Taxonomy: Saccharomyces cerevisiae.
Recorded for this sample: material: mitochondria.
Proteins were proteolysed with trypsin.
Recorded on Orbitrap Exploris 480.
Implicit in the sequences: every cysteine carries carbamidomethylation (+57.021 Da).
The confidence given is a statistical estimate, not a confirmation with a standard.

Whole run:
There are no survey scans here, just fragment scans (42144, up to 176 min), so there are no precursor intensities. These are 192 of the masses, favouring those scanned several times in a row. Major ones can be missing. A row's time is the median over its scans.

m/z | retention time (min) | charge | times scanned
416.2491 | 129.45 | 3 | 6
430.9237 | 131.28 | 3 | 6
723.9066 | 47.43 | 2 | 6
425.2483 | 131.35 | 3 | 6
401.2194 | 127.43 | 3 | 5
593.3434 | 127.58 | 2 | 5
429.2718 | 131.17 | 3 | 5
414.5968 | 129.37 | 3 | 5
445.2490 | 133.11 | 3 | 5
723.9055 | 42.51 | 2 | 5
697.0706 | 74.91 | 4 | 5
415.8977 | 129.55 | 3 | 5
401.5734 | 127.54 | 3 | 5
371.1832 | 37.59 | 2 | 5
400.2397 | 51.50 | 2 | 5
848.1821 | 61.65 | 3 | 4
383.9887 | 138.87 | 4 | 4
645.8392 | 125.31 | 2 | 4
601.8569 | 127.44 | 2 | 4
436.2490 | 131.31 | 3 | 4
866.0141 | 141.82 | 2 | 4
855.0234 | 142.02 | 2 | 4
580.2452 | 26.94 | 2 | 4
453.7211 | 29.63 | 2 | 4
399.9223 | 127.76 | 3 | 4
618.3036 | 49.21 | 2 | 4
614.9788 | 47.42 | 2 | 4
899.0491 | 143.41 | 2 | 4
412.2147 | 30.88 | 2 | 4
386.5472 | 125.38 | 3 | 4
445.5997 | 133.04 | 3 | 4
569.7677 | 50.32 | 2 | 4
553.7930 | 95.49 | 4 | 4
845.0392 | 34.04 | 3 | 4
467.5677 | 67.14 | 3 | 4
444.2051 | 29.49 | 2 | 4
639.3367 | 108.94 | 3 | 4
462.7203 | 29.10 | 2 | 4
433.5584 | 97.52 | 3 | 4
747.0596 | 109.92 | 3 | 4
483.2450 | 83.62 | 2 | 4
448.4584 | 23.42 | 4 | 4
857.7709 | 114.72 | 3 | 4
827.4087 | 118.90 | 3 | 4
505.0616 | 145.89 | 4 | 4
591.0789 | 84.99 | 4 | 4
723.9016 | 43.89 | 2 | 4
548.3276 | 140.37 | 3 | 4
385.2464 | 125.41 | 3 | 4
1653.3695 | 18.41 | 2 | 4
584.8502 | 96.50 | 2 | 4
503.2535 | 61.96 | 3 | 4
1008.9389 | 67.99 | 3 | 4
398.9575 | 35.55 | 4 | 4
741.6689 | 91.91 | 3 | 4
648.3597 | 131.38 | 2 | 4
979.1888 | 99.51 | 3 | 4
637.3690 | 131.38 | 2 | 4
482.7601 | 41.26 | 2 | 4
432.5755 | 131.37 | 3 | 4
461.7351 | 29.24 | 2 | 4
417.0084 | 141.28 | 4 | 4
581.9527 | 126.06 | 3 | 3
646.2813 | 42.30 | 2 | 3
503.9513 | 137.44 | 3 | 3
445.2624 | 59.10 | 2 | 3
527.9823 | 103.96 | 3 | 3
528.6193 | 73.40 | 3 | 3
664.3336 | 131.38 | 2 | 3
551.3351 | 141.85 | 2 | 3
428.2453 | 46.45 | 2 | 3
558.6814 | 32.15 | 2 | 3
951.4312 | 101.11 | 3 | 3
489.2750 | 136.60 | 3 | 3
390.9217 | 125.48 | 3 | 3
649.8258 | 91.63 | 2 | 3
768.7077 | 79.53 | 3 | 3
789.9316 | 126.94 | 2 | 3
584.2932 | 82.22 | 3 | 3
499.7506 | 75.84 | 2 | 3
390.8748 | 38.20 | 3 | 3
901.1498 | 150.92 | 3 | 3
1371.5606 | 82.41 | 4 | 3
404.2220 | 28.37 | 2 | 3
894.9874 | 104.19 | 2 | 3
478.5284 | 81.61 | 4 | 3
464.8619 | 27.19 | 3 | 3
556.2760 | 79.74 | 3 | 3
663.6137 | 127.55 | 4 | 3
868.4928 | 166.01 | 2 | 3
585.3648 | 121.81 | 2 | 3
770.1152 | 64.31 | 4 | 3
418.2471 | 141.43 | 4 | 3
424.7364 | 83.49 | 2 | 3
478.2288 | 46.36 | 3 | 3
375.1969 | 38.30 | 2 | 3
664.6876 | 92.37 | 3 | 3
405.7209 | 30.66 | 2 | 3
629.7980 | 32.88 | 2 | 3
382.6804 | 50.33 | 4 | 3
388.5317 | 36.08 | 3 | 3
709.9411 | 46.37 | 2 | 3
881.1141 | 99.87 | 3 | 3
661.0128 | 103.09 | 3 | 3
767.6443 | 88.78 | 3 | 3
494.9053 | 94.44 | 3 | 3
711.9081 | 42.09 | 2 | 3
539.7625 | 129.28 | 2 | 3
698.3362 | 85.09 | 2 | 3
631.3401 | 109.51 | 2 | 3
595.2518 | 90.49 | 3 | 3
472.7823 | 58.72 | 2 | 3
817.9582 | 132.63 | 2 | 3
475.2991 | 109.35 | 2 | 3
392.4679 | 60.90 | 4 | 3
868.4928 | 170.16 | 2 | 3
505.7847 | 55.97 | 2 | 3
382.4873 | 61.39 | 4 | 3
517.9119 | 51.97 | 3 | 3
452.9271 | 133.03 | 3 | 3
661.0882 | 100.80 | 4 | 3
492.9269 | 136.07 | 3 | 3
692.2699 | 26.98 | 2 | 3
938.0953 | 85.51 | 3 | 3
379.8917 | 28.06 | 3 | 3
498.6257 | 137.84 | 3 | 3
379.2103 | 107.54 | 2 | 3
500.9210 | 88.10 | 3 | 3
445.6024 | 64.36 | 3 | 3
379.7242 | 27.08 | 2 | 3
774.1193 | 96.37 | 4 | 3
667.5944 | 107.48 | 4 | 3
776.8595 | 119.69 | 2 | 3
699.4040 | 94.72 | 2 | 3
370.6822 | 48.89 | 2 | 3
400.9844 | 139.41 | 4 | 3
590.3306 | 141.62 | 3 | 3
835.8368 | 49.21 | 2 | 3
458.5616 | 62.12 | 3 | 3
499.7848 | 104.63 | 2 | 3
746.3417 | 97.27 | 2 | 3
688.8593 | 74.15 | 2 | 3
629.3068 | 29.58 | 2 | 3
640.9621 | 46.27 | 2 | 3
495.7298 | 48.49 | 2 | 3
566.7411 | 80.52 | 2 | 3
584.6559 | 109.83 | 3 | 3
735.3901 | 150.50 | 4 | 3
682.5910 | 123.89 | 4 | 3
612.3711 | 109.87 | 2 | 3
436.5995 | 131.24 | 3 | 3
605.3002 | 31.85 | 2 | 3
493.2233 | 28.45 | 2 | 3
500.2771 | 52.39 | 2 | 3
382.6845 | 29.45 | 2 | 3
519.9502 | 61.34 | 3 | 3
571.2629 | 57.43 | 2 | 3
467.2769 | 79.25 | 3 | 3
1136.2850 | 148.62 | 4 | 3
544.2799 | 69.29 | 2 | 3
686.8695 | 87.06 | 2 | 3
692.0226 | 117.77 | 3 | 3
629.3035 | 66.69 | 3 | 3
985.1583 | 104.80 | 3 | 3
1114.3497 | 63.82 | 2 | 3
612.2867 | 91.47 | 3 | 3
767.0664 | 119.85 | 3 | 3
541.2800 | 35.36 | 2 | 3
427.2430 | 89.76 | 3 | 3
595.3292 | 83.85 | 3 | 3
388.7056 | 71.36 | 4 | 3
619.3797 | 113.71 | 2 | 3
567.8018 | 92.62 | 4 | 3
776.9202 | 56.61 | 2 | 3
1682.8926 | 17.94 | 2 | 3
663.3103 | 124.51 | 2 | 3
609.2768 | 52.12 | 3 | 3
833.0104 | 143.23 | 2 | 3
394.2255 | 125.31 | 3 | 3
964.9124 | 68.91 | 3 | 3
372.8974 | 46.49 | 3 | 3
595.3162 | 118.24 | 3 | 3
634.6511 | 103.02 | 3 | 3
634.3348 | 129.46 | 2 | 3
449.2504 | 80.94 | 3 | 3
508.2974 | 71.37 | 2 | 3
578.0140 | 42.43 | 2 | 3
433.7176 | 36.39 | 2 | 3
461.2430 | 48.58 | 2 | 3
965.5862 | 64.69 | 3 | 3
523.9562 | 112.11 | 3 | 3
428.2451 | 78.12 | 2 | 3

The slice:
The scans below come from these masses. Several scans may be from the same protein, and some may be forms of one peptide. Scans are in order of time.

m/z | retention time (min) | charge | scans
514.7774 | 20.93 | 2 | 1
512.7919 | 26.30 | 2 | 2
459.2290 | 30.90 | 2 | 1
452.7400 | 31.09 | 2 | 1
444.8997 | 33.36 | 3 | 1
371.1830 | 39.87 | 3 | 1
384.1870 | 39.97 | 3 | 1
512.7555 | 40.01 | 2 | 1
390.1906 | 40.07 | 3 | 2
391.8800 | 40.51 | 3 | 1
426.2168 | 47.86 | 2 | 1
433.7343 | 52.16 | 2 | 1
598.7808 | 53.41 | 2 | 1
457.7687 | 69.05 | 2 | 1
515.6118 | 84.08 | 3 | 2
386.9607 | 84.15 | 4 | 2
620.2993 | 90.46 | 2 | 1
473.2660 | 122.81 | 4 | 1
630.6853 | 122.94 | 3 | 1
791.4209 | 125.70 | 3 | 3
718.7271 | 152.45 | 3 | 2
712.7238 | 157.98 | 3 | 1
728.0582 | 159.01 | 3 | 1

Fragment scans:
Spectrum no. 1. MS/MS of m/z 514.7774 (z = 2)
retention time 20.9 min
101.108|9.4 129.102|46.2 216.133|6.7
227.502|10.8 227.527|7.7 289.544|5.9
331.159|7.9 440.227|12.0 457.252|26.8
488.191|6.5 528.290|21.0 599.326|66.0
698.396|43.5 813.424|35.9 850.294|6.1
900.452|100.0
Shortlist:
#1 KSDVAAPQGR, 99%
Source protein: Dihydrolipoyllysine-residue acetyltransferase component of pyruvate dehydrogenase complex, mitochondrial (LAT1, P12695)
Fragment matches:
101.108|9.4(a1) 129.102|46.2(none) 216.133|6.7(b2)
227.502|10.8(none) 227.527|7.7(none) 289.544|5.9(none)
331.159|7.9(b3) 440.227|12.0(y4-NH3) 457.252|26.8(y4)
488.191|6.5(none) 528.290|21.0(y5) 599.326|66.0(y6)
698.396|43.5(y7) 813.424|35.9(y8) 850.294|6.1(none)
900.452|100.0(y9)

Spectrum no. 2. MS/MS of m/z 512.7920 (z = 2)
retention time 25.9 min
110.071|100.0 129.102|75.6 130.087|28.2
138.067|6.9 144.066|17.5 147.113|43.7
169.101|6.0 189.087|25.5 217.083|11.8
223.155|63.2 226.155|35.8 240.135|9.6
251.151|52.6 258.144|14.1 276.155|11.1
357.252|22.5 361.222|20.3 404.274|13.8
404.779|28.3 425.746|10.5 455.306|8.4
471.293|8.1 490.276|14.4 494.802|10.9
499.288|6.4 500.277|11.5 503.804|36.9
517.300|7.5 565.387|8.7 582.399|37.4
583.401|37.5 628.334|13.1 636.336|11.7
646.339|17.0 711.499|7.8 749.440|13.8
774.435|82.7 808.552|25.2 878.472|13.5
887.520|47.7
Shortlist:
#1 HLKEQLEK, 99%
Source protein: F(1)-ATPase inhibitor IF(1), mitochondrial (INH1, P01097)
Fragment matches:
110.071|100.0(imm(H)) 129.102|75.6(y1-H2O) 130.087|28.2(y1-NH3)
138.067|6.9(none) 144.066|17.5(none) 147.113|43.7(y1)
169.101|6.0(none) 189.087|25.5(none) 217.083|11.8(none)
223.155|63.2(a2) 226.155|35.8(none) 240.135|9.6(none)
251.151|52.6(b2) 258.144|14.1(y2-H2O) 276.155|11.1(y2)
357.252|22.5(none) 361.222|20.3(none) 404.274|13.8(none)
404.779|28.3(none) 425.746|10.5(none) 455.306|8.4(none)
471.293|8.1(none) 490.276|14.4(b4-H2O) 494.802|10.9(none)
499.288|6.4(y4-H2O) 500.277|11.5(y4-NH3) 503.804|36.9(none)
517.300|7.5(y4) 565.387|8.7(none) 582.399|37.4(none)
583.401|37.5(none) 628.334|13.1(y5-H2O) 636.336|11.7(none)
646.339|17.0(y5) 711.499|7.8(none) 749.440|13.8(b6)
774.435|82.7(y6) 808.552|25.2(none) 878.472|13.5(b7)
887.520|47.7(y7)

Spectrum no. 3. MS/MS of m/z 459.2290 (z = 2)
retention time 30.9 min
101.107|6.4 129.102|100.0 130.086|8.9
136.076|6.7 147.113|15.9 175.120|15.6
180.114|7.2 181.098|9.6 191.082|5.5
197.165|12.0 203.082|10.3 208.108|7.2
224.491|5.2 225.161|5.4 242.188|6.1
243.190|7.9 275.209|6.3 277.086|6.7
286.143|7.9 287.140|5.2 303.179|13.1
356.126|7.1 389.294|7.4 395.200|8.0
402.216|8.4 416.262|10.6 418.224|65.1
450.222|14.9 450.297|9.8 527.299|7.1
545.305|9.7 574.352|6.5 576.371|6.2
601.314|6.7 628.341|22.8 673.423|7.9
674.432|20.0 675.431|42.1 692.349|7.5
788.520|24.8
Shortlist:
#1 QPM[Oxidation]ELQR, 99%
Source protein: MIOREX complex component 3 (MRX3, P38172)
Fragment matches:
101.107|6.4(none) 129.102|100.0(none) 130.086|8.9(none)
136.076|6.7(none) 147.113|15.9(none) 175.120|15.6(y1)
180.114|7.2(none) 181.098|9.6(none) 191.082|5.5(none)
197.165|12.0(none) 203.082|10.3(none) 208.108|7.2(b2-H2O)
224.491|5.2(none) 225.161|5.4(none) 242.188|6.1(none)
243.190|7.9(none) 275.209|6.3(none) 277.086|6.7(none)
286.143|7.9(none) 287.140|5.2(none) 303.179|13.1(y2)
356.126|7.1(b3-NH3) 389.294|7.4(none) 395.200|8.0(y6^2)
402.216|8.4(none) 416.262|10.6(y3) 418.224|65.1(none)
450.222|14.9(precursor-H2O^2) 450.297|9.8(none) 527.299|7.1(y4-H2O)
545.305|9.7(y4) 574.352|6.5(none) 576.371|6.2(none)
601.314|6.7(none) 628.341|22.8(y5-CH4SO) 673.423|7.9(none)
674.432|20.0(none) 675.431|42.1(none) 692.349|7.5(none)
788.520|24.8(none)

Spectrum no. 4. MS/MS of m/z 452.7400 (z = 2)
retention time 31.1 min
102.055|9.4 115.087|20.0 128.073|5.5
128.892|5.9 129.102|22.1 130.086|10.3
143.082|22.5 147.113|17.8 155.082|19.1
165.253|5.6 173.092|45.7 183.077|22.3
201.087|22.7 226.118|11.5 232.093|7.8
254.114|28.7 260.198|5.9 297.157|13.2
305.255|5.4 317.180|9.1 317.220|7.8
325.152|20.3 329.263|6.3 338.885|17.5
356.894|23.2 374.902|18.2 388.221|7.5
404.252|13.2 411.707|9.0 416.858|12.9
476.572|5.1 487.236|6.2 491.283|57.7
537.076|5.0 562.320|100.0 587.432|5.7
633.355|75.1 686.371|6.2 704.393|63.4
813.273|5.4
Shortlist:
#1 EAAAASSGLK, 99%
Source protein: ATP synthase subunit delta, mitochondrial (ATP16, Q12165)
Fragment matches:
102.055|9.4(a1) 115.087|20.0(internal AA-CO) 128.073|5.5(none)
128.892|5.9(none) 129.102|22.1(y1-H2O) 130.086|10.3(y1-NH3)
143.082|22.5(internal AA) 147.113|17.8(y1) 155.082|19.1(none)
165.253|5.6(none) 173.092|45.7(a2) 183.077|22.3(b2-H2O)
201.087|22.7(b2) 226.118|11.5(none) 232.093|7.8(internal SSG)
254.114|28.7(b3-H2O) 260.198|5.9(y2) 297.157|13.2(none)
305.255|5.4(none) 317.180|9.1(y7^2) 317.220|7.8(y3)
325.152|20.3(b4-H2O) 329.263|6.3(none) 338.885|17.5(none)
356.894|23.2(none) 374.902|18.2(none) 388.221|7.5(y9^2)
404.252|13.2(y4) 411.707|9.0(none) 416.858|12.9(none)
476.572|5.1(none) 487.236|6.2(none) 491.283|57.7(y5)
537.076|5.0(none) 562.320|100.0(y6) 587.432|5.7(none)
633.355|75.1(y7) 686.371|6.2(none) 704.393|63.4(y8)
813.273|5.4(none)

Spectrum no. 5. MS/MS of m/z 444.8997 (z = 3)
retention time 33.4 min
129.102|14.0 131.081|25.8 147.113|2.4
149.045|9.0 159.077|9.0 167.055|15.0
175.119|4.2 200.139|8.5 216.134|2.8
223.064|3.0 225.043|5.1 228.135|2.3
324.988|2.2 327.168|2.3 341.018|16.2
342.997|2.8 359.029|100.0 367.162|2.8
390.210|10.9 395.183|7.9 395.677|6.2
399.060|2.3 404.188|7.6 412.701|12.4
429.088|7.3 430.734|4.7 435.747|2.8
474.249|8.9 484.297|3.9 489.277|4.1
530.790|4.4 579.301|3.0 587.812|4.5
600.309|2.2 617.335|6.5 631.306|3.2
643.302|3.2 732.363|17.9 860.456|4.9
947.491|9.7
Shortlist:
#1 SANLSKDQVSQR, 99%
Source protein: Acyl carrier protein, mitochondrial (ACP1, P32463)
Fragment matches:
129.102|14.0(none) 131.081|25.8(a2) 147.113|2.4(none)
149.045|9.0(none) 159.077|9.0(b2) 167.055|15.0(none)
175.119|4.2(y1) 200.139|8.5(none) 216.134|2.8(none)
223.064|3.0(none) 225.043|5.1(none) 228.135|2.3(none)
324.988|2.2(none) 327.168|2.3(none) 341.018|16.2(none)
342.997|2.8(none) 359.029|100.0(none) 367.162|2.8(none)
390.210|10.9(y3) 395.183|7.9(none) 395.677|6.2(none)
399.060|2.3(none) 404.188|7.6(none) 412.701|12.4(none)
429.088|7.3(none) 430.734|4.7(y7^2) 435.747|2.8(none)
474.249|8.9(y8^2) 484.297|3.9(none) 489.277|4.1(y4)
530.790|4.4(y9^2) 579.301|3.0(y10-NH3^2) 587.812|4.5(y10^2)
600.309|2.2(y5-NH3) 617.335|6.5(y5) 631.306|3.2(none)
643.302|3.2(none) 732.363|17.9(y6) 860.456|4.9(y7)
947.491|9.7(y8)

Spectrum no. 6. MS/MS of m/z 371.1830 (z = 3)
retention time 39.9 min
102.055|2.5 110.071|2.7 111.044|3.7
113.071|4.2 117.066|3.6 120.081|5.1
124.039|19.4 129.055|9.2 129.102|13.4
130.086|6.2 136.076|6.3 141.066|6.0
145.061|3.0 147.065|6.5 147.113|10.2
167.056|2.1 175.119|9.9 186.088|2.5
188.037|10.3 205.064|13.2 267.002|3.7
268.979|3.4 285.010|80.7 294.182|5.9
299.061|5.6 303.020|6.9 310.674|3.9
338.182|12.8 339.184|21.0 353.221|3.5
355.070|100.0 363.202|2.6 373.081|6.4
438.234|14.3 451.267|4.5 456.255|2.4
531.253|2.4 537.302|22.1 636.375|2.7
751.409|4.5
Shortlist:
#1 SGSEDSFVKR, 50%
#2 something unlisted, 50%
Source protein: F(1)-ATPase inhibitor IF(1), mitochondrial (INH1, P01097), if the peptide is right
Fragment matches:
102.055|2.5(imm(E)) 110.071|2.7(none) 111.044|3.7(none)
113.071|4.2(none) 117.066|3.6(a2) 120.081|5.1(imm(F))
124.039|19.4(none) 129.055|9.2(none) 129.102|13.4(none)
130.086|6.2(none) 136.076|6.3(none) 141.066|6.0(none)
145.061|3.0(b2) 147.065|6.5(none) 147.113|10.2(none)
167.056|2.1(none) 175.119|9.9(y1) 186.088|2.5(none)
188.037|10.3(none) 205.064|13.2(none) 267.002|3.7(none)
268.979|3.4(none) 285.010|80.7(none) 294.182|5.9(none)
299.061|5.6(none) 303.020|6.9(none) 310.674|3.9(none)
338.182|12.8(none) 339.184|21.0(none) 353.221|3.5(none)
355.070|100.0(none) 363.202|2.6(none) 373.081|6.4(none)
438.234|14.3(none) 451.267|4.5(none) 456.255|2.4(none)
531.253|2.4(none) 537.302|22.1(none) 636.375|2.7(y5)
751.409|4.5(y6)

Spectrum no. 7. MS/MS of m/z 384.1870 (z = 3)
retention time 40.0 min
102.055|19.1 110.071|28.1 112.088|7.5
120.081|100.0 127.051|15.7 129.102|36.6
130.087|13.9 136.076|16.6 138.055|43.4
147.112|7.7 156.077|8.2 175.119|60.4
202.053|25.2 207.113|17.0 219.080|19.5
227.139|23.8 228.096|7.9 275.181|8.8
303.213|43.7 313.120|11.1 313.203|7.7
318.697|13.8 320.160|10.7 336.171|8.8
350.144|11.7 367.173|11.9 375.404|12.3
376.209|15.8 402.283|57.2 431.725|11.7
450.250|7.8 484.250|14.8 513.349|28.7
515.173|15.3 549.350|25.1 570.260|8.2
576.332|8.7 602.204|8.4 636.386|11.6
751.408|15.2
Shortlist:
#1 GS[Dehydrated]GSEDSFVKR, 70%
#2 GSGSE[Dehydrated]DSFVKR, 15%
#3 something unlisted, 15%
The site of the modification is ambiguous.
Source protein: F(1)-ATPase inhibitor IF(1), mitochondrial (INH1, P01097)
Fragment matches under the best match:
102.055|19.1(imm(E)) 110.071|28.1(none) 112.088|7.5(imm(R-NH3))
120.081|100.0(imm(F)) 127.051|15.7(b2) 129.102|36.6(none)
130.087|13.9(none) 136.076|16.6(none) 138.055|43.4(none)
147.112|7.7(none) 156.077|8.2(a3) 175.119|60.4(y1)
202.053|25.2(none) 207.113|17.0(none) 219.080|19.5(none)
227.139|23.8(none) 228.096|7.9(none) 275.181|8.8(y4^2)
303.213|43.7(y2) 313.120|11.1(none) 313.203|7.7(none)
318.697|13.8(y5^2) 320.160|10.7(none) 336.171|8.8(none)
350.144|11.7(none) 367.173|11.9(none) 375.404|12.3(none)
376.209|15.8(y6^2) 402.283|57.2(y3) 431.725|11.7(y7-H2O^2)
450.250|7.8(none) 484.250|14.8(y8^2) 513.349|28.7(none)
515.173|15.3(b6) 549.350|25.1(y4) 570.260|8.2(none)
576.332|8.7(none) 602.204|8.4(b7) 636.386|11.6(y5)
751.408|15.2(y6)

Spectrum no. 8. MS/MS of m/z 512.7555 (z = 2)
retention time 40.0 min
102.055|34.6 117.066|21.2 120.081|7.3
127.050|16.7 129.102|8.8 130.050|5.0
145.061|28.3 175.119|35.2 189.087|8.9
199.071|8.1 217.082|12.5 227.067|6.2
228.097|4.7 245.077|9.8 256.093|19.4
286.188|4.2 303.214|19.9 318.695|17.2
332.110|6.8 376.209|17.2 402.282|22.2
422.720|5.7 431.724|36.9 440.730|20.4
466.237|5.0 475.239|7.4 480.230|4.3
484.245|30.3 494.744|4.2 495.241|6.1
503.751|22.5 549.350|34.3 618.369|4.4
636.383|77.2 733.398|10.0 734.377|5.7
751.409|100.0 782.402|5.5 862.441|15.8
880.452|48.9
Shortlist:
#1 GSEDSFVKR, 99%
Source protein: F(1)-ATPase inhibitor IF(1), mitochondrial (INH1, P01097)
Fragment matches:
102.055|34.6(imm(E)) 117.066|21.2(a2) 120.081|7.3(imm(F))
127.050|16.7(b2-H2O) 129.102|8.8(none) 130.050|5.0(none)
145.061|28.3(b2) 175.119|35.2(y1) 189.087|8.9(internal SE-CO)
199.071|8.1(internal SE-H2O) 217.082|12.5(internal SE) 227.067|6.2(internal ED-H2O)
228.097|4.7(none) 245.077|9.8(internal ED) 256.093|19.4(b3-H2O)
286.188|4.2(y2-NH3) 303.214|19.9(y2) 318.695|17.2(y5^2)
332.110|6.8(internal SED) 376.209|17.2(y6^2) 402.282|22.2(y3)
422.720|5.7(none) 431.724|36.9(y7-H2O^2) 440.730|20.4(y7^2)
466.237|5.0(none) 475.239|7.4(y8-H2O^2) 480.230|4.3(none)
484.245|30.3(y8^2) 494.744|4.2(none) 495.241|6.1(none)
503.751|22.5(precursor-H2O^2) 549.350|34.3(y4) 618.369|4.4(y5-H2O)
636.383|77.2(y5) 733.398|10.0(y6-H2O) 734.377|5.7(y6-NH3)
751.409|100.0(y6) 782.402|5.5(none) 862.441|15.8(y7-H2O)
880.452|48.9(y7)

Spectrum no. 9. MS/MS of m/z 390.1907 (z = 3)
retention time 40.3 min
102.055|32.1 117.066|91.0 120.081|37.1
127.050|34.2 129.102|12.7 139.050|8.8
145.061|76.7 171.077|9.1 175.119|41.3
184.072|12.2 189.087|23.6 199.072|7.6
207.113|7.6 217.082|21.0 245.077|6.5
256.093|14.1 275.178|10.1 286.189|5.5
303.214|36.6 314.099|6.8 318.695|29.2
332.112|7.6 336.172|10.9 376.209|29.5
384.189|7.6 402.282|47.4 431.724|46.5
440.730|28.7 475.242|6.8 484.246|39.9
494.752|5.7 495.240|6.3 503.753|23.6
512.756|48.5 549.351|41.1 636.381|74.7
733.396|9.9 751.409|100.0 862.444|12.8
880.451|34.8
Compared with scan 8, the neutral mass is about 144.05 Da heavier. Recurring here: that scan's y4, y5, y5^2, y6, y6^2, y7, y7^2 and y8^2.
Shortlist:
#1 GSGSEDSFVKR, 99%
Source protein: F(1)-ATPase inhibitor IF(1), mitochondrial (INH1, P01097)
Fragment matches:
102.055|32.1(imm(E)) 117.066|91.0(a2) 120.081|37.1(imm(F))
127.050|34.2(b2-H2O) 129.102|12.7(none) 139.050|8.8(none)
145.061|76.7(b2) 171.077|9.1(none) 175.119|41.3(y1)
184.072|12.2(b3-H2O) 189.087|23.6(internal SE-CO) 199.072|7.6(internal SE-H2O)
207.113|7.6(none) 217.082|21.0(internal SE) 245.077|6.5(internal ED)
256.093|14.1(none) 275.178|10.1(y4^2) 286.189|5.5(y2-NH3)
303.214|36.6(y2) 314.099|6.8(none) 318.695|29.2(y5^2)
332.112|7.6(none) 336.172|10.9(none) 376.209|29.5(y6^2)
384.189|7.6(precursor-H2O^3) 402.282|47.4(y3) 431.724|46.5(y7-H2O^2)
440.730|28.7(y7^2) 475.242|6.8(y8-H2O^2) 484.246|39.9(y8^2)
494.752|5.7(none) 495.240|6.3(none) 503.753|23.6(y9-H2O^2)
512.756|48.5(y9^2) 549.351|41.1(y4) 636.381|74.7(y5)
733.396|9.9(y6-H2O) 751.409|100.0(y6) 862.444|12.8(y7-H2O)
880.451|34.8(y7)

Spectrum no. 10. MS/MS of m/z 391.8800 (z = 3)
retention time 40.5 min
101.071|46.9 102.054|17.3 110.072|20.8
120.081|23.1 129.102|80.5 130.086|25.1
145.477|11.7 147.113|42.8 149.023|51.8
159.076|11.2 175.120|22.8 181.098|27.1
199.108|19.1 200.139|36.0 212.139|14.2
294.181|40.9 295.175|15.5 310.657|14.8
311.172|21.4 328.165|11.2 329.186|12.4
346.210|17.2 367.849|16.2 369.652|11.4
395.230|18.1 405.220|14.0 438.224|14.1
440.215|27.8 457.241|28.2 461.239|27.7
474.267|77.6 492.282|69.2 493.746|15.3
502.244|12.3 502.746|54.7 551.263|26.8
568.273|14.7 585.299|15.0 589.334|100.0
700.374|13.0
Shortlist:
#1 KAEQQPPTFK, 99%
Source protein: Holocytochrome-c synthase (CYC3, P06182)
Fragment matches:
101.071|46.9(imm(Q)) 102.054|17.3(imm(E)) 110.072|20.8(none)
120.081|23.1(imm(F)) 129.102|80.5(y1-H2O) 130.086|25.1(y1-NH3)
145.477|11.7(none) 147.113|42.8(y1) 149.023|51.8(none)
159.076|11.2(none) 175.120|22.8(none) 181.098|27.1(internal PT-H2O)
199.108|19.1(internal PT) 200.139|36.0(b2) 212.139|14.2(none)
294.181|40.9(y2) 295.175|15.5(y5^2) 310.657|14.8(none)
311.172|21.4(b3-H2O) 328.165|11.2(none) 329.186|12.4(b3)
346.210|17.2(none) 367.849|16.2(none) 369.652|11.4(none)
395.230|18.1(y3) 405.220|14.0(none) 438.224|14.1(none)
440.215|27.8(b4-NH3) 457.241|28.2(b4) 461.239|27.7(none)
474.267|77.6(y4-H2O) 492.282|69.2(y4) 493.746|15.3(none)
502.244|12.3(none) 502.746|54.7(none) 551.263|26.8(none)
568.273|14.7(b5-NH3) 585.299|15.0(b5) 589.334|100.0(y5)
700.374|13.0(y6-NH3)

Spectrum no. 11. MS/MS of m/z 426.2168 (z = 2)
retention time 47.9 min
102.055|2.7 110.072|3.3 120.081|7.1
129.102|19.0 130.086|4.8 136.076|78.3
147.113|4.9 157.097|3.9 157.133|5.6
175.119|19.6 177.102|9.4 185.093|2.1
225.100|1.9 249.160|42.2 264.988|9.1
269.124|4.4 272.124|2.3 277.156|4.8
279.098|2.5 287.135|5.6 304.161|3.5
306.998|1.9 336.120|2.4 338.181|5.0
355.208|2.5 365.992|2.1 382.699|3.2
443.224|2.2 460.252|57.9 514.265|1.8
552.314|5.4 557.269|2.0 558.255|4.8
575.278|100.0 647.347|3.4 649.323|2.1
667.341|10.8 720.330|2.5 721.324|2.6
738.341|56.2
Shortlist:
#1 SPDTLYR, 95%
Source protein: Peroxisomal biogenesis factor 8 (PEX8, P53248)
Fragment matches:
102.055|2.7(none) 110.072|3.3(none) 120.081|7.1(none)
129.102|19.0(none) 130.086|4.8(none) 136.076|78.3(imm(Y))
147.113|4.9(none) 157.097|3.9(a2) 157.133|5.6(none)
175.119|19.6(y1) 177.102|9.4(none) 185.093|2.1(b2)
225.100|1.9(none) 249.160|42.2(none) 264.988|9.1(none)
269.124|4.4(none) 272.124|2.3(a3) 277.156|4.8(none)
279.098|2.5(none) 287.135|5.6(none) 304.161|3.5(none)
306.998|1.9(none) 336.120|2.4(none) 338.181|5.0(y2)
355.208|2.5(none) 365.992|2.1(none) 382.699|3.2(y6^2)
443.224|2.2(none) 460.252|57.9(none) 514.265|1.8(none)
552.314|5.4(y4) 557.269|2.0(none) 558.255|4.8(none)
575.278|100.0(none) 647.347|3.4(none) 649.323|2.1(y5-H2O)
667.341|10.8(y5) 720.330|2.5(none) 721.324|2.6(none)
738.341|56.2(none)

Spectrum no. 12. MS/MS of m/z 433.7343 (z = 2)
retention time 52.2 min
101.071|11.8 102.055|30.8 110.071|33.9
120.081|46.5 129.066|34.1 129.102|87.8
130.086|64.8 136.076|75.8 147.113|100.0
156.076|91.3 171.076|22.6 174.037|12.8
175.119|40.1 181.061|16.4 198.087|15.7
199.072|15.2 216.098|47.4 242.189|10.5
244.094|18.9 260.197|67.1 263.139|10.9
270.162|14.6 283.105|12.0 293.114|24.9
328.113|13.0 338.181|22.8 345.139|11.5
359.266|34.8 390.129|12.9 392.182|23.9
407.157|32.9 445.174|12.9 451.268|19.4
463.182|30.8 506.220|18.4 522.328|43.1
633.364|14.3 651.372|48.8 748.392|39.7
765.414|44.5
Shortlist:
#1 TNEYVIK, 99%
Source protein: Nucleoporin POM152 (POM152, P39685)
Fragment matches:
101.071|11.8(none) 102.055|30.8(imm(E)) 110.071|33.9(none)
120.081|46.5(none) 129.066|34.1(none) 129.102|87.8(y1-H2O)
130.086|64.8(y1-NH3) 136.076|75.8(imm(Y)) 147.113|100.0(y1)
156.076|91.3(none) 171.076|22.6(none) 174.037|12.8(none)
175.119|40.1(none) 181.061|16.4(none) 198.087|15.7(b2-H2O)
199.072|15.2(b2-NH3) 216.098|47.4(b2) 242.189|10.5(y2-H2O)
244.094|18.9(internal NE) 260.197|67.1(y2) 263.139|10.9(internal YV)
270.162|14.6(none) 283.105|12.0(none) 293.114|24.9(internal EY)
328.113|13.0(b3-NH3) 338.181|22.8(none) 345.139|11.5(b3)
359.266|34.8(y3) 390.129|12.9(none) 392.182|23.9(internal EYV)
407.157|32.9(internal NEY) 445.174|12.9(none) 451.268|19.4(none)
463.182|30.8(none) 506.220|18.4(none) 522.328|43.1(y4)
633.364|14.3(y5-H2O) 651.372|48.8(y5) 748.392|39.7(y6-NH3)
765.414|44.5(y6)

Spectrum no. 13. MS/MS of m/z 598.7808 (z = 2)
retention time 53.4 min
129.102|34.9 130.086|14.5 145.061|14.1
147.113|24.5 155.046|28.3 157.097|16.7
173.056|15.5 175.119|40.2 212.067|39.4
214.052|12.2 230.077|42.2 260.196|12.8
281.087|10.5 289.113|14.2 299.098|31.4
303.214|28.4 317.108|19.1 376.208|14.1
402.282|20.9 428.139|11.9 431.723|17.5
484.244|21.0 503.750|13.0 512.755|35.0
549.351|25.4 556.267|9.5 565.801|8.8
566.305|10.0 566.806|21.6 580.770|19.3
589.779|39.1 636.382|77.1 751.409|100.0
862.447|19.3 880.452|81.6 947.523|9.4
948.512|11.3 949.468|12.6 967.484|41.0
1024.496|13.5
Compared with scan 9, the neutral mass is about 28.00 Da heavier. The peaks in common include that scan's y3, y4, y5, y6, y6^2, y7, y8^2 and y9^2. Moved by the same mass: that scan's b2 to 173.056.
Shortlist:
#1 [Formyl]-GSGSEDSFVKR, 90%
Source protein: F(1)-ATPase inhibitor IF(1), mitochondrial (INH1, P01097)
Fragment matches:
129.102|34.9(none) 130.086|14.5(none) 145.061|14.1(a2)
147.113|24.5(none) 155.046|28.3(b2-H2O) 157.097|16.7(none)
173.056|15.5(b2) 175.119|40.2(y1) 212.067|39.4(b3-H2O)
214.052|12.2(none) 230.077|42.2(b3) 260.196|12.8(none)
281.087|10.5(none) 289.113|14.2(a4) 299.098|31.4(b4-H2O)
303.214|28.4(y2) 317.108|19.1(b4) 376.208|14.1(y6^2)
402.282|20.9(y3) 428.139|11.9(b5-H2O) 431.723|17.5(y7-H2O^2)
484.244|21.0(y8^2) 503.750|13.0(y9-H2O^2) 512.755|35.0(y9^2)
549.351|25.4(y4) 556.267|9.5(y10^2) 565.801|8.8(none)
566.305|10.0(none) 566.806|21.6(none) 580.770|19.3(none)
589.779|39.1(precursor-H2O^2) 636.382|77.1(y5) 751.409|100.0(y6)
862.447|19.3(y7-H2O) 880.452|81.6(y7) 947.523|9.4(none)
948.512|11.3(none) 949.468|12.6(y8-H2O) 967.484|41.0(y8)
1024.496|13.5(y9)

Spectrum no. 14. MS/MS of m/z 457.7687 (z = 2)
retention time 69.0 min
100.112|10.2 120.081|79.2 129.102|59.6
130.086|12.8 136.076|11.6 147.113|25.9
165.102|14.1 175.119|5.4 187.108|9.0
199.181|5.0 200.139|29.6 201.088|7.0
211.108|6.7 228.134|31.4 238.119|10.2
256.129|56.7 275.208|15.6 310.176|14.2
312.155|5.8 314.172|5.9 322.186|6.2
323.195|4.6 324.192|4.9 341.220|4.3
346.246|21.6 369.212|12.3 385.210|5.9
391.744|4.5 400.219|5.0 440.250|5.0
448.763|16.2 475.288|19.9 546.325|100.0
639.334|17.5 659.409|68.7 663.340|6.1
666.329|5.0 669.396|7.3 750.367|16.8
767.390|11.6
Shortlist:
#1 [Formyl]-NLLAEAKK, 85%
#2 something unlisted, 15%
Source protein: ATP synthase subunit delta, mitochondrial (ATP16, Q12165) (or a close relative)
Fragment matches:
100.112|10.2(none) 120.081|79.2(none) 129.102|59.6(y1-H2O)
130.086|12.8(y1-NH3) 136.076|11.6(none) 147.113|25.9(y1)
165.102|14.1(none) 175.119|5.4(none) 187.108|9.0(none)
199.181|5.0(none) 200.139|29.6(internal AK) 201.088|7.0(internal AE)
211.108|6.7(none) 228.134|31.4(a2) 238.119|10.2(b2-H2O)
256.129|56.7(b2) 275.208|15.6(y2) 310.176|14.2(none)
312.155|5.8(none) 314.172|5.9(internal LAE) 322.186|6.2(none)
323.195|4.6(none) 324.192|4.9(none) 341.220|4.3(a3)
346.246|21.6(y3) 369.212|12.3(b3) 385.210|5.9(internal LAEA)
391.744|4.5(none) 400.219|5.0(internal AEAK) 440.250|5.0(b4)
448.763|16.2(precursor-H2O^2) 475.288|19.9(y4) 546.325|100.0(y5)
639.334|17.5(none) 659.409|68.7(y6) 663.340|6.1(none)
666.329|5.0(none) 669.396|7.3(none) 750.367|16.8(none)
767.390|11.6(none)

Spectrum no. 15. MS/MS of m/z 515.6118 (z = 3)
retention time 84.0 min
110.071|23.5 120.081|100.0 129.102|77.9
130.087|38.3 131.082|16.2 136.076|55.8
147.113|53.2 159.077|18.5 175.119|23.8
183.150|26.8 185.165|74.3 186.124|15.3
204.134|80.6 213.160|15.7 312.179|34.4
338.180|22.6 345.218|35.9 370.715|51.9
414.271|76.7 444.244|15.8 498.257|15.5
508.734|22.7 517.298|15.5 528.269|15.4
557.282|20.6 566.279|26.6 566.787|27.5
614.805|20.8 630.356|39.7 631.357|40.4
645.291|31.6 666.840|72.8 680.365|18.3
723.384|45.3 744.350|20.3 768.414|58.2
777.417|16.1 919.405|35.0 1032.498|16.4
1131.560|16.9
Shortlist:
#1 VIFRDHFSEPLGK, 99%
Source protein: Mitochondrial GTP/GDP carrier protein 1 (GGC1, P38988)
Fragment matches:
110.071|23.5(imm(H)) 120.081|100.0(imm(F)) 129.102|77.9(y1-H2O)
130.087|38.3(y1-NH3) 131.082|16.2(none) 136.076|55.8(none)
147.113|53.2(y1) 159.077|18.5(none) 175.119|23.8(none)
183.150|26.8(none) 185.165|74.3(a2) 186.124|15.3(y2-H2O)
204.134|80.6(y2) 213.160|15.7(b2) 312.179|34.4(none)
338.180|22.6(none) 345.218|35.9(none) 370.715|51.9(none)
414.271|76.7(y4) 444.244|15.8(none) 498.257|15.5(none)
508.734|22.7(none) 517.298|15.5(none) 528.269|15.4(none)
557.282|20.6(b9-H2O^2) 566.279|26.6(b9^2) 566.787|27.5(none)
614.805|20.8(b10^2) 630.356|39.7(none) 631.357|40.4(b5)
645.291|31.6(none) 666.840|72.8(y11^2) 680.365|18.3(none)
723.384|45.3(y12^2) 744.350|20.3(none) 768.414|58.2(b6)
777.417|16.1(y7) 919.405|35.0(none) 1032.498|16.4(none)
1131.560|16.9(b9)

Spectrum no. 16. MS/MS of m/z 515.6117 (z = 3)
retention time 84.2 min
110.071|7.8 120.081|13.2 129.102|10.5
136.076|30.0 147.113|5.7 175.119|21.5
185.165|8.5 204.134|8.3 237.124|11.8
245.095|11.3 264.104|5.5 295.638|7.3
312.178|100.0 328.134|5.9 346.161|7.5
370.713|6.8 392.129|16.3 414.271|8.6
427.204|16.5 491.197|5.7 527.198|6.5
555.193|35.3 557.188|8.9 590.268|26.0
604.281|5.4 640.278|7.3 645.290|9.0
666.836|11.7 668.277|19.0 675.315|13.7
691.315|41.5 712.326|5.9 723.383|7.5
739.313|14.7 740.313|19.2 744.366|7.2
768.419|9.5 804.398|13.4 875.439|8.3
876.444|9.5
Same precursor as scan 15 and at about the same time. Shared peaks include scan 15's b6, y1, y2, y4, y11^2 and y12^2.
Shortlist:
#1 VIFRDHFSEPLGK, 90%
Source protein: Mitochondrial GTP/GDP carrier protein 1 (GGC1, P38988)
Fragment matches:
110.071|7.8(imm(H)) 120.081|13.2(imm(F)) 129.102|10.5(y1-H2O)
136.076|30.0(none) 147.113|5.7(y1) 175.119|21.5(none)
185.165|8.5(a2) 204.134|8.3(y2) 237.124|11.8(none)
245.095|11.3(none) 264.104|5.5(none) 295.638|7.3(none)
312.178|100.0(none) 328.134|5.9(none) 346.161|7.5(none)
370.713|6.8(none) 392.129|16.3(none) 414.271|8.6(y4)
427.204|16.5(none) 491.197|5.7(none) 527.198|6.5(none)
555.193|35.3(none) 557.188|8.9(none) 590.268|26.0(none)
604.281|5.4(none) 640.278|7.3(none) 645.290|9.0(none)
666.836|11.7(y11^2) 668.277|19.0(none) 675.315|13.7(none)
691.315|41.5(none) 712.326|5.9(none) 723.383|7.5(y12^2)
739.313|14.7(none) 740.313|19.2(none) 744.366|7.2(none)
768.419|9.5(b6) 804.398|13.4(none) 875.439|8.3(none)
876.444|9.5(none)

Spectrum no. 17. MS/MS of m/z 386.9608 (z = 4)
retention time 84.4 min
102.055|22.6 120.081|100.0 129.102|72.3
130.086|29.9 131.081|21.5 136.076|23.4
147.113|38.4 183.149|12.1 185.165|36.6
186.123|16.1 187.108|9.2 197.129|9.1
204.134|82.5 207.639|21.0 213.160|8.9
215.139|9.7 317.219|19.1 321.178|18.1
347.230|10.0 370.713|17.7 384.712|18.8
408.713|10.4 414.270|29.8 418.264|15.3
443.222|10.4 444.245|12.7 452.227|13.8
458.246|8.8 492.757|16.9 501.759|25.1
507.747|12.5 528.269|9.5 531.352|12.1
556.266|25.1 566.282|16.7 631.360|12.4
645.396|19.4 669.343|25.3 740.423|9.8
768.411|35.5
Same neutral mass as scan 15, at another charge and at about the same time. Recurring here: that scan's b2, b5, b6, b9^2, y1, y2 and y4.
Shortlist:
#1 VIFRDHFSEPLGK, 99%
Source protein: Mitochondrial GTP/GDP carrier protein 1 (GGC1, P38988)
Fragment matches:
102.055|22.6(imm(E)) 120.081|100.0(imm(F)) 129.102|72.3(y1-H2O)
130.086|29.9(y1-NH3) 131.081|21.5(none) 136.076|23.4(none)
147.113|38.4(y1) 183.149|12.1(none) 185.165|36.6(a2)
186.123|16.1(y2-H2O) 187.108|9.2(y2-NH3) 197.129|9.1(none)
204.134|82.5(y2) 207.639|21.0(y4^2) 213.160|8.9(b2)
215.139|9.7(none) 317.219|19.1(y3) 321.178|18.1(none)
347.230|10.0(none) 370.713|17.7(none) 384.712|18.8(b6^2)
408.713|10.4(none) 414.270|29.8(y4) 418.264|15.3(none)
443.222|10.4(none) 444.245|12.7(none) 452.227|13.8(none)
458.246|8.8(b7^2) 492.757|16.9(b8-H2O^2) 501.759|25.1(b8^2)
507.747|12.5(none) 528.269|9.5(none) 531.352|12.1(none)
556.266|25.1(internal FRDH) 566.282|16.7(b9^2) 631.360|12.4(b5)
645.396|19.4(none) 669.343|25.3(none) 740.423|9.8(a6)
768.411|35.5(b6)

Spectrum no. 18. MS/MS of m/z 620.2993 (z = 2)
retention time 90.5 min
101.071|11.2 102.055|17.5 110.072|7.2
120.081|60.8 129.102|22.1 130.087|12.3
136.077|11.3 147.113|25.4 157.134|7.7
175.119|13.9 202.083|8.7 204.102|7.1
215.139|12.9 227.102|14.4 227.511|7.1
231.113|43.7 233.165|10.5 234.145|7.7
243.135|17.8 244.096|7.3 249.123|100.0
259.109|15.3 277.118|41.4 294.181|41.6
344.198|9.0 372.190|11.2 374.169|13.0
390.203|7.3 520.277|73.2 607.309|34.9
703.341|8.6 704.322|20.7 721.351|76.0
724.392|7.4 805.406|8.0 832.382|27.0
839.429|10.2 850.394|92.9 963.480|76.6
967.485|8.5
Shortlist:
#1 EFLENSPEFK, 99%
Source protein: Protein MRG3-like (YKL133C, P36066)
Fragment matches:
101.071|11.2(none) 102.055|17.5(a1) 110.072|7.2(none)
120.081|60.8(imm(F)) 129.102|22.1(y1-H2O) 130.087|12.3(y1-NH3)
136.077|11.3(none) 147.113|25.4(y1) 157.134|7.7(none)
175.119|13.9(none) 202.083|8.7(internal NS) 204.102|7.1(none)
215.139|12.9(internal LE-CO) 227.102|14.4(internal PE) 227.511|7.1(none)
231.113|43.7(none) 233.165|10.5(none) 234.145|7.7(none)
243.135|17.8(internal LE) 244.096|7.3(none) 249.123|100.0(a2)
259.109|15.3(b2-H2O) 277.118|41.4(b2) 294.181|41.6(y2)
344.198|9.0(none) 372.190|11.2(b3-H2O) 374.169|13.0(internal PEF)
390.203|7.3(b3) 520.277|73.2(y4) 607.309|34.9(y5)
703.341|8.6(y6-H2O) 704.322|20.7(y6-NH3) 721.351|76.0(y6)
724.392|7.4(none) 805.406|8.0(none) 832.382|27.0(y7-H2O)
839.429|10.2(none) 850.394|92.9(y7) 963.480|76.6(y8)
967.485|8.5(none)

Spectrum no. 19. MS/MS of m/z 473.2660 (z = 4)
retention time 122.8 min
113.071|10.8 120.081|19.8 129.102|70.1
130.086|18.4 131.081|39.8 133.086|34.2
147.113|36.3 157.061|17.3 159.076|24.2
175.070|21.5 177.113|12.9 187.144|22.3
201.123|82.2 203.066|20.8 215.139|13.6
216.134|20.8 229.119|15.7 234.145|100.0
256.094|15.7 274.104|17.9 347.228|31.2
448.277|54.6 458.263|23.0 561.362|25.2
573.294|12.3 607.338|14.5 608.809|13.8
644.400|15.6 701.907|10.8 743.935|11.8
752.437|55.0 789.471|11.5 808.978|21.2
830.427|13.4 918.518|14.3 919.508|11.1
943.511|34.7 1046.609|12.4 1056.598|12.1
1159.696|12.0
Shortlist:
#1 ASDITDKLKEDILTISK, 99%
Source protein: Dynein light chain 1, cytoplasmic (DYN2, Q02647)
Fragment matches:
113.071|10.8(none) 120.081|19.8(none) 129.102|70.1(y1-H2O)
130.086|18.4(y1-NH3) 131.081|39.8(a2) 133.086|34.2(none)
147.113|36.3(y1) 157.061|17.3(none) 159.076|24.2(b2)
175.070|21.5(internal SD-CO) 177.113|12.9(none) 187.144|22.3(internal IT-CO)
201.123|82.2(internal IS) 203.066|20.8(internal SD) 215.139|13.6(internal IT)
216.134|20.8(y2-H2O) 229.119|15.7(internal DI) 234.145|100.0(y2)
256.094|15.7(b3-H2O) 274.104|17.9(b3) 347.228|31.2(y3)
448.277|54.6(y4) 458.263|23.0(internal ITDK) 561.362|25.2(y5)
573.294|12.3(none) 607.338|14.5(none) 608.809|13.8(b11^2)
644.400|15.6(y11^2) 701.907|10.8(y12^2) 743.935|11.8(none)
752.437|55.0(y13^2) 789.471|11.5(y7) 808.978|21.2(y14^2)
830.427|13.4(none) 918.518|14.3(y8) 919.508|11.1(none)
943.511|34.7(none) 1046.609|12.4(y9) 1056.598|12.1(none)
1159.696|12.0(y10)

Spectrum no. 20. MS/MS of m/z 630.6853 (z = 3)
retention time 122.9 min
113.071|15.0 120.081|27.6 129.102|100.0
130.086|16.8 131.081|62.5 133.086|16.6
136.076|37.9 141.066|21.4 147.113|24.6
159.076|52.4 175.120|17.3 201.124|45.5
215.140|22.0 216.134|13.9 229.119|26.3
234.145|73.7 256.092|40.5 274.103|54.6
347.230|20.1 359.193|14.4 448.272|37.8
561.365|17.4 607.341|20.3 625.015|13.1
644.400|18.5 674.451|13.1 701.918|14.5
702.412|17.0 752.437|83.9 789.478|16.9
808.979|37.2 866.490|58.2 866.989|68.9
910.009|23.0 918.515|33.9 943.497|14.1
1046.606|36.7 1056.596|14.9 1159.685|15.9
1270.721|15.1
Same neutral mass as scan 19, at another charge and at about the same time. The peaks in common include that scan's y7, y8, y9, y10, y11^2, y12^2, y13^2 and y14^2.
Shortlist:
#1 ASDITDKLKEDILTISK, 99%
Source protein: Dynein light chain 1, cytoplasmic (DYN2, Q02647)
Fragment matches:
113.071|15.0(none) 120.081|27.6(none) 129.102|100.0(y1-H2O)
130.086|16.8(y1-NH3) 131.081|62.5(a2) 133.086|16.6(none)
136.076|37.9(none) 141.066|21.4(b2-H2O) 147.113|24.6(y1)
159.076|52.4(b2) 175.120|17.3(none) 201.124|45.5(internal IS)
215.140|22.0(internal IT) 216.134|13.9(y2-H2O) 229.119|26.3(internal DI)
234.145|73.7(y2) 256.092|40.5(b3-H2O) 274.103|54.6(b3)
347.230|20.1(y3) 359.193|14.4(none) 448.272|37.8(y4)
561.365|17.4(y5) 607.341|20.3(none) 625.015|13.1(precursor-NH3^3)
644.400|18.5(y11^2) 674.451|13.1(y6) 701.918|14.5(y12^2)
702.412|17.0(none) 752.437|83.9(y13^2) 789.478|16.9(y7)
808.979|37.2(y14^2) 866.490|58.2(y15^2) 866.989|68.9(y15^2 isotope)
910.009|23.0(y16^2) 918.515|33.9(y8) 943.497|14.1(none)
1046.606|36.7(y9) 1056.596|14.9(none) 1159.685|15.9(y10)
1270.721|15.1(none)

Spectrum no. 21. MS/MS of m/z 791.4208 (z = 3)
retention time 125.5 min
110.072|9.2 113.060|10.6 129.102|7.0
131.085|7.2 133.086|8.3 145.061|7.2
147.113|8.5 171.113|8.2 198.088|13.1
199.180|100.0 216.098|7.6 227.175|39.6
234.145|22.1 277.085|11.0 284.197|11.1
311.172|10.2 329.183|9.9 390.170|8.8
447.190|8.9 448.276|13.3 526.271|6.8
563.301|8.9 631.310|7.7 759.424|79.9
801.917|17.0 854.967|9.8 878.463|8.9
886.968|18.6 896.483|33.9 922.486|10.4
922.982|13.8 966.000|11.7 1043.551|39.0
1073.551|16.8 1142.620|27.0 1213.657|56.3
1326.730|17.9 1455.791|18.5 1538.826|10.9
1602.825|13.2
Shortlist:
#1 LLGSASAGIM[Oxidation]EIAVFHPVDTISK, 99%
Source protein: Mitochondrial GTP/GDP carrier protein 1 (GGC1, P38988)
Fragment matches:
110.072|9.2(imm(H)) 113.060|10.6(none) 129.102|7.0(y1-H2O)
131.085|7.2(none) 133.086|8.3(none) 145.061|7.2(internal GS)
147.113|8.5(y1) 171.113|8.2(internal LG) 198.088|13.1(internal GSA-H2O)
199.180|100.0(a2) 216.098|7.6(internal GSA) 227.175|39.6(b2)
234.145|22.1(y2) 277.085|11.0(internal M[Oxidation]E) 284.197|11.1(b3)
311.172|10.2(none) 329.183|9.9(internal LGSA) 390.170|8.8(internal IM[Oxidation]E)
447.190|8.9(internal GIM[Oxidation]E) 448.276|13.3(y4) 526.271|6.8(none)
563.301|8.9(y5) 631.310|7.7(none) 759.424|79.9(y7)
801.917|17.0(y14^2) 854.967|9.8(y16-CH4SO^2) 878.463|8.9(none)
886.968|18.6(y16^2) 896.483|33.9(y8) 922.486|10.4(y17^2)
922.982|13.8(y17^2 isotope) 966.000|11.7(y18^2) 1043.551|39.0(y9)
1073.551|16.8(y21^2) 1142.620|27.0(y10) 1213.657|56.3(y11)
1326.730|17.9(y12) 1455.791|18.5(y13) 1538.826|10.9(y14-CH4SO)
1602.825|13.2(y14)

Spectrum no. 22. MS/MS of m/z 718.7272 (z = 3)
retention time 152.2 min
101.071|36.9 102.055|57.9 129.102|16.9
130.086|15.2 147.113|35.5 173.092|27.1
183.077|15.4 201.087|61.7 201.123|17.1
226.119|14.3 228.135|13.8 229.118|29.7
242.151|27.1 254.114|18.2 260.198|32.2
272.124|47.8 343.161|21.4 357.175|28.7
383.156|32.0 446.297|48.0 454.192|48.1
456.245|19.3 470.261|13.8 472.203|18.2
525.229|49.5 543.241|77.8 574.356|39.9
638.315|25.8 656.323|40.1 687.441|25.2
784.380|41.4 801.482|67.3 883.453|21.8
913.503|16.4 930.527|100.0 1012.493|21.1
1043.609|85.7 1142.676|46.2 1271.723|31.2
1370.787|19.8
Shortlist:
#1 EAAEAAIQVEVLENLQSVLK, 99%
Source protein: ATP synthase subunit delta, mitochondrial (ATP16, Q12165)
Fragment matches:
101.071|36.9(imm(Q)) 102.055|57.9(a1) 129.102|16.9(y1-H2O)
130.086|15.2(y1-NH3) 147.113|35.5(y1) 173.092|27.1(a2)
183.077|15.4(b2-H2O) 201.087|61.7(b2) 201.123|17.1(internal VE-CO)
226.119|14.3(none) 228.135|13.8(internal QV) 229.118|29.7(internal VE)
242.151|27.1(internal IQ) 254.114|18.2(b3-H2O) 260.198|32.2(y2)
272.124|47.8(b3) 343.161|21.4(internal AAEA) 357.175|28.7(internal QVE)
383.156|32.0(b4-H2O) 446.297|48.0(y4) 454.192|48.1(b5-H2O)
456.245|19.3(internal QVEV) 470.261|13.8(internal IQVE) 472.203|18.2(b5)
525.229|49.5(b6-H2O) 543.241|77.8(b6) 574.356|39.9(y5)
638.315|25.8(b7-H2O) 656.323|40.1(b7) 687.441|25.2(y6)
784.380|41.4(b8) 801.482|67.3(y7) 883.453|21.8(b9)
913.503|16.4(y8-NH3) 930.527|100.0(y8) 1012.493|21.1(b10)
1043.609|85.7(y9) 1142.676|46.2(y10) 1271.723|31.2(y11)
1370.787|19.8(y12)

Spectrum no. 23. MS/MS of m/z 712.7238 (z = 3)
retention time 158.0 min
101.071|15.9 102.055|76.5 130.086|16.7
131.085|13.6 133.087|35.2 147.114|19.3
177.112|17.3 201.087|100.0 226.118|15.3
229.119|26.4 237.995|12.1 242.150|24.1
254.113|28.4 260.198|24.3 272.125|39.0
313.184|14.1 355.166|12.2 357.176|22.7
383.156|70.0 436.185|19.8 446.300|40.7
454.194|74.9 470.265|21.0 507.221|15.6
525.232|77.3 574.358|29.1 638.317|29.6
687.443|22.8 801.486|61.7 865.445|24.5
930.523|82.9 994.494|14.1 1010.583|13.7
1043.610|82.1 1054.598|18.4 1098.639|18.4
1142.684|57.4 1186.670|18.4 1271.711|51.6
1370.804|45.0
Shortlist: not identified

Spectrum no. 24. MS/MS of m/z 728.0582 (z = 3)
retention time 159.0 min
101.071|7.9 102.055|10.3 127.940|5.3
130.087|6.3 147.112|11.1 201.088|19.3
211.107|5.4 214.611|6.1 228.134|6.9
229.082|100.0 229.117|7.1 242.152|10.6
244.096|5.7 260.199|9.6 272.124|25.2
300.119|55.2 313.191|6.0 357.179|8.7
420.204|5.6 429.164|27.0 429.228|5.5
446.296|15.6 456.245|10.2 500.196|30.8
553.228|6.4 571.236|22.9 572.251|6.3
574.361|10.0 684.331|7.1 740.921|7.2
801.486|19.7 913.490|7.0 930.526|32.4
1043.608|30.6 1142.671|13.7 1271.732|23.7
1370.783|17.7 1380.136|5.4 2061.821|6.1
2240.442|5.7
Relative to scan 22, the neutral mass is about 27.99 Da heavier. Shared peaks include scan 22's y4, y5, y7, y8, y9, y10, y11 and y12. Moved by the same mass: that scan's b2 to 229.082, b3 to 300.119, b5 to 500.196, b6 to 571.236, b7 to 684.331.
Shortlist:
#1 [Formyl]-EAAEAAIQVEVLENLQSVLK, 90%
Source protein: ATP synthase subunit delta, mitochondrial (ATP16, Q12165)
Fragment matches:
101.071|7.9(imm(Q)) 102.055|10.3(imm(E)) 127.940|5.3(none)
130.087|6.3(y1-NH3) 147.112|11.1(y1) 201.088|19.3(a2)
211.107|5.4(internal VE-H2O) 214.611|6.1(none) 228.134|6.9(internal QV)
229.082|100.0(b2) 229.117|7.1(internal VE) 242.152|10.6(internal IQ)
244.096|5.7(none) 260.199|9.6(y2) 272.124|25.2(a3)
300.119|55.2(b3) 313.191|6.0(none) 357.179|8.7(internal QVE)
420.204|5.6(none) 429.164|27.0(b4) 429.228|5.5(none)
446.296|15.6(y4) 456.245|10.2(internal QVEV) 500.196|30.8(b5)
553.228|6.4(b6-H2O) 571.236|22.9(b6) 572.251|6.3(none)
574.361|10.0(y5) 684.331|7.1(b7) 740.921|7.2(y13-H2O^2)
801.486|19.7(y7) 913.490|7.0(y8-NH3) 930.526|32.4(y8)
1043.608|30.6(y9) 1142.671|13.7(y10) 1271.732|23.7(y11)
1370.783|17.7(y12) 1380.136|5.4(none) 2061.821|6.1(none)
2240.442|5.7(none)

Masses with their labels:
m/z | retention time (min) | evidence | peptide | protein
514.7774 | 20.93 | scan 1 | KSDVAAPQGR | LAT1
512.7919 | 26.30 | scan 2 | HLKEQLEK | INH1
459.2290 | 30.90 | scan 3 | QPM[Oxidation]ELQR | MRX3
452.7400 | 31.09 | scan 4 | EAAAASSGLK | ATP16
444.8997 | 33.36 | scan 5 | SANLSKDQVSQR | ACP1
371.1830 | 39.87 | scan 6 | SGSEDSFVKR (uncertain) | INH1, if the peptide is right
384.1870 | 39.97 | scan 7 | GS[Dehydrated]GSEDSFVKR (site uncertain) | INH1
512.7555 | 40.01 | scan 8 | GSEDSFVKR | INH1
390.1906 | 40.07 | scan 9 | GSGSEDSFVKR | INH1
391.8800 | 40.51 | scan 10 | KAEQQPPTFK | CYC3
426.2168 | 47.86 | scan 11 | SPDTLYR | PEX8
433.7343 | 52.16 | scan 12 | TNEYVIK | POM152
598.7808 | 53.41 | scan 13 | [Formyl]-GSGSEDSFVKR | INH1
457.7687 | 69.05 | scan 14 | [Formyl]-NLLAEAKK | ATP16 (or a close relative)
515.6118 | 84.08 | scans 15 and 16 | VIFRDHFSEPLGK | GGC1
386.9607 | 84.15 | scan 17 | VIFRDHFSEPLGK | GGC1
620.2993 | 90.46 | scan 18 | EFLENSPEFK | YKL133C
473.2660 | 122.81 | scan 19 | ASDITDKLKEDILTISK | DYN2
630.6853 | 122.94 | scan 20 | ASDITDKLKEDILTISK | DYN2
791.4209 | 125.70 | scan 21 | LLGSASAGIM[Oxidation]EIAVFHPVDTISK | GGC1
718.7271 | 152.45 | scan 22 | EAAEAAIQVEVLENLQSVLK | ATP16
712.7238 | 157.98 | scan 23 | not assigned | -
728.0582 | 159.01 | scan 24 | [Formyl]-EAAEAAIQVEVLENLQSVLK | ATP16

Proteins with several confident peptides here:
- Scans 2, 7, 8, 9 and 13: 3 peptides of F(1)-ATPase inhibitor IF(1), mitochondrial (INH1, P01097). These scans cover residues 32-42 and 61-68 of its 85 residues. Scan 6 may belong here too.
- Scans 4, 14, 22 and 24: 3 peptides of ATP synthase subunit delta, mitochondrial (ATP16, Q12165). These scans cover residues 24-33, 125-132 and 141-160 of its 160 residues. 1 of the peptides could also come from a close relative.
- Scans 15, 16, 17 and 21: 2 peptides of Mitochondrial GTP/GDP carrier protein 1 (GGC1, P38988). These scans cover residues 14-36 and 54-66 of its 300 residues.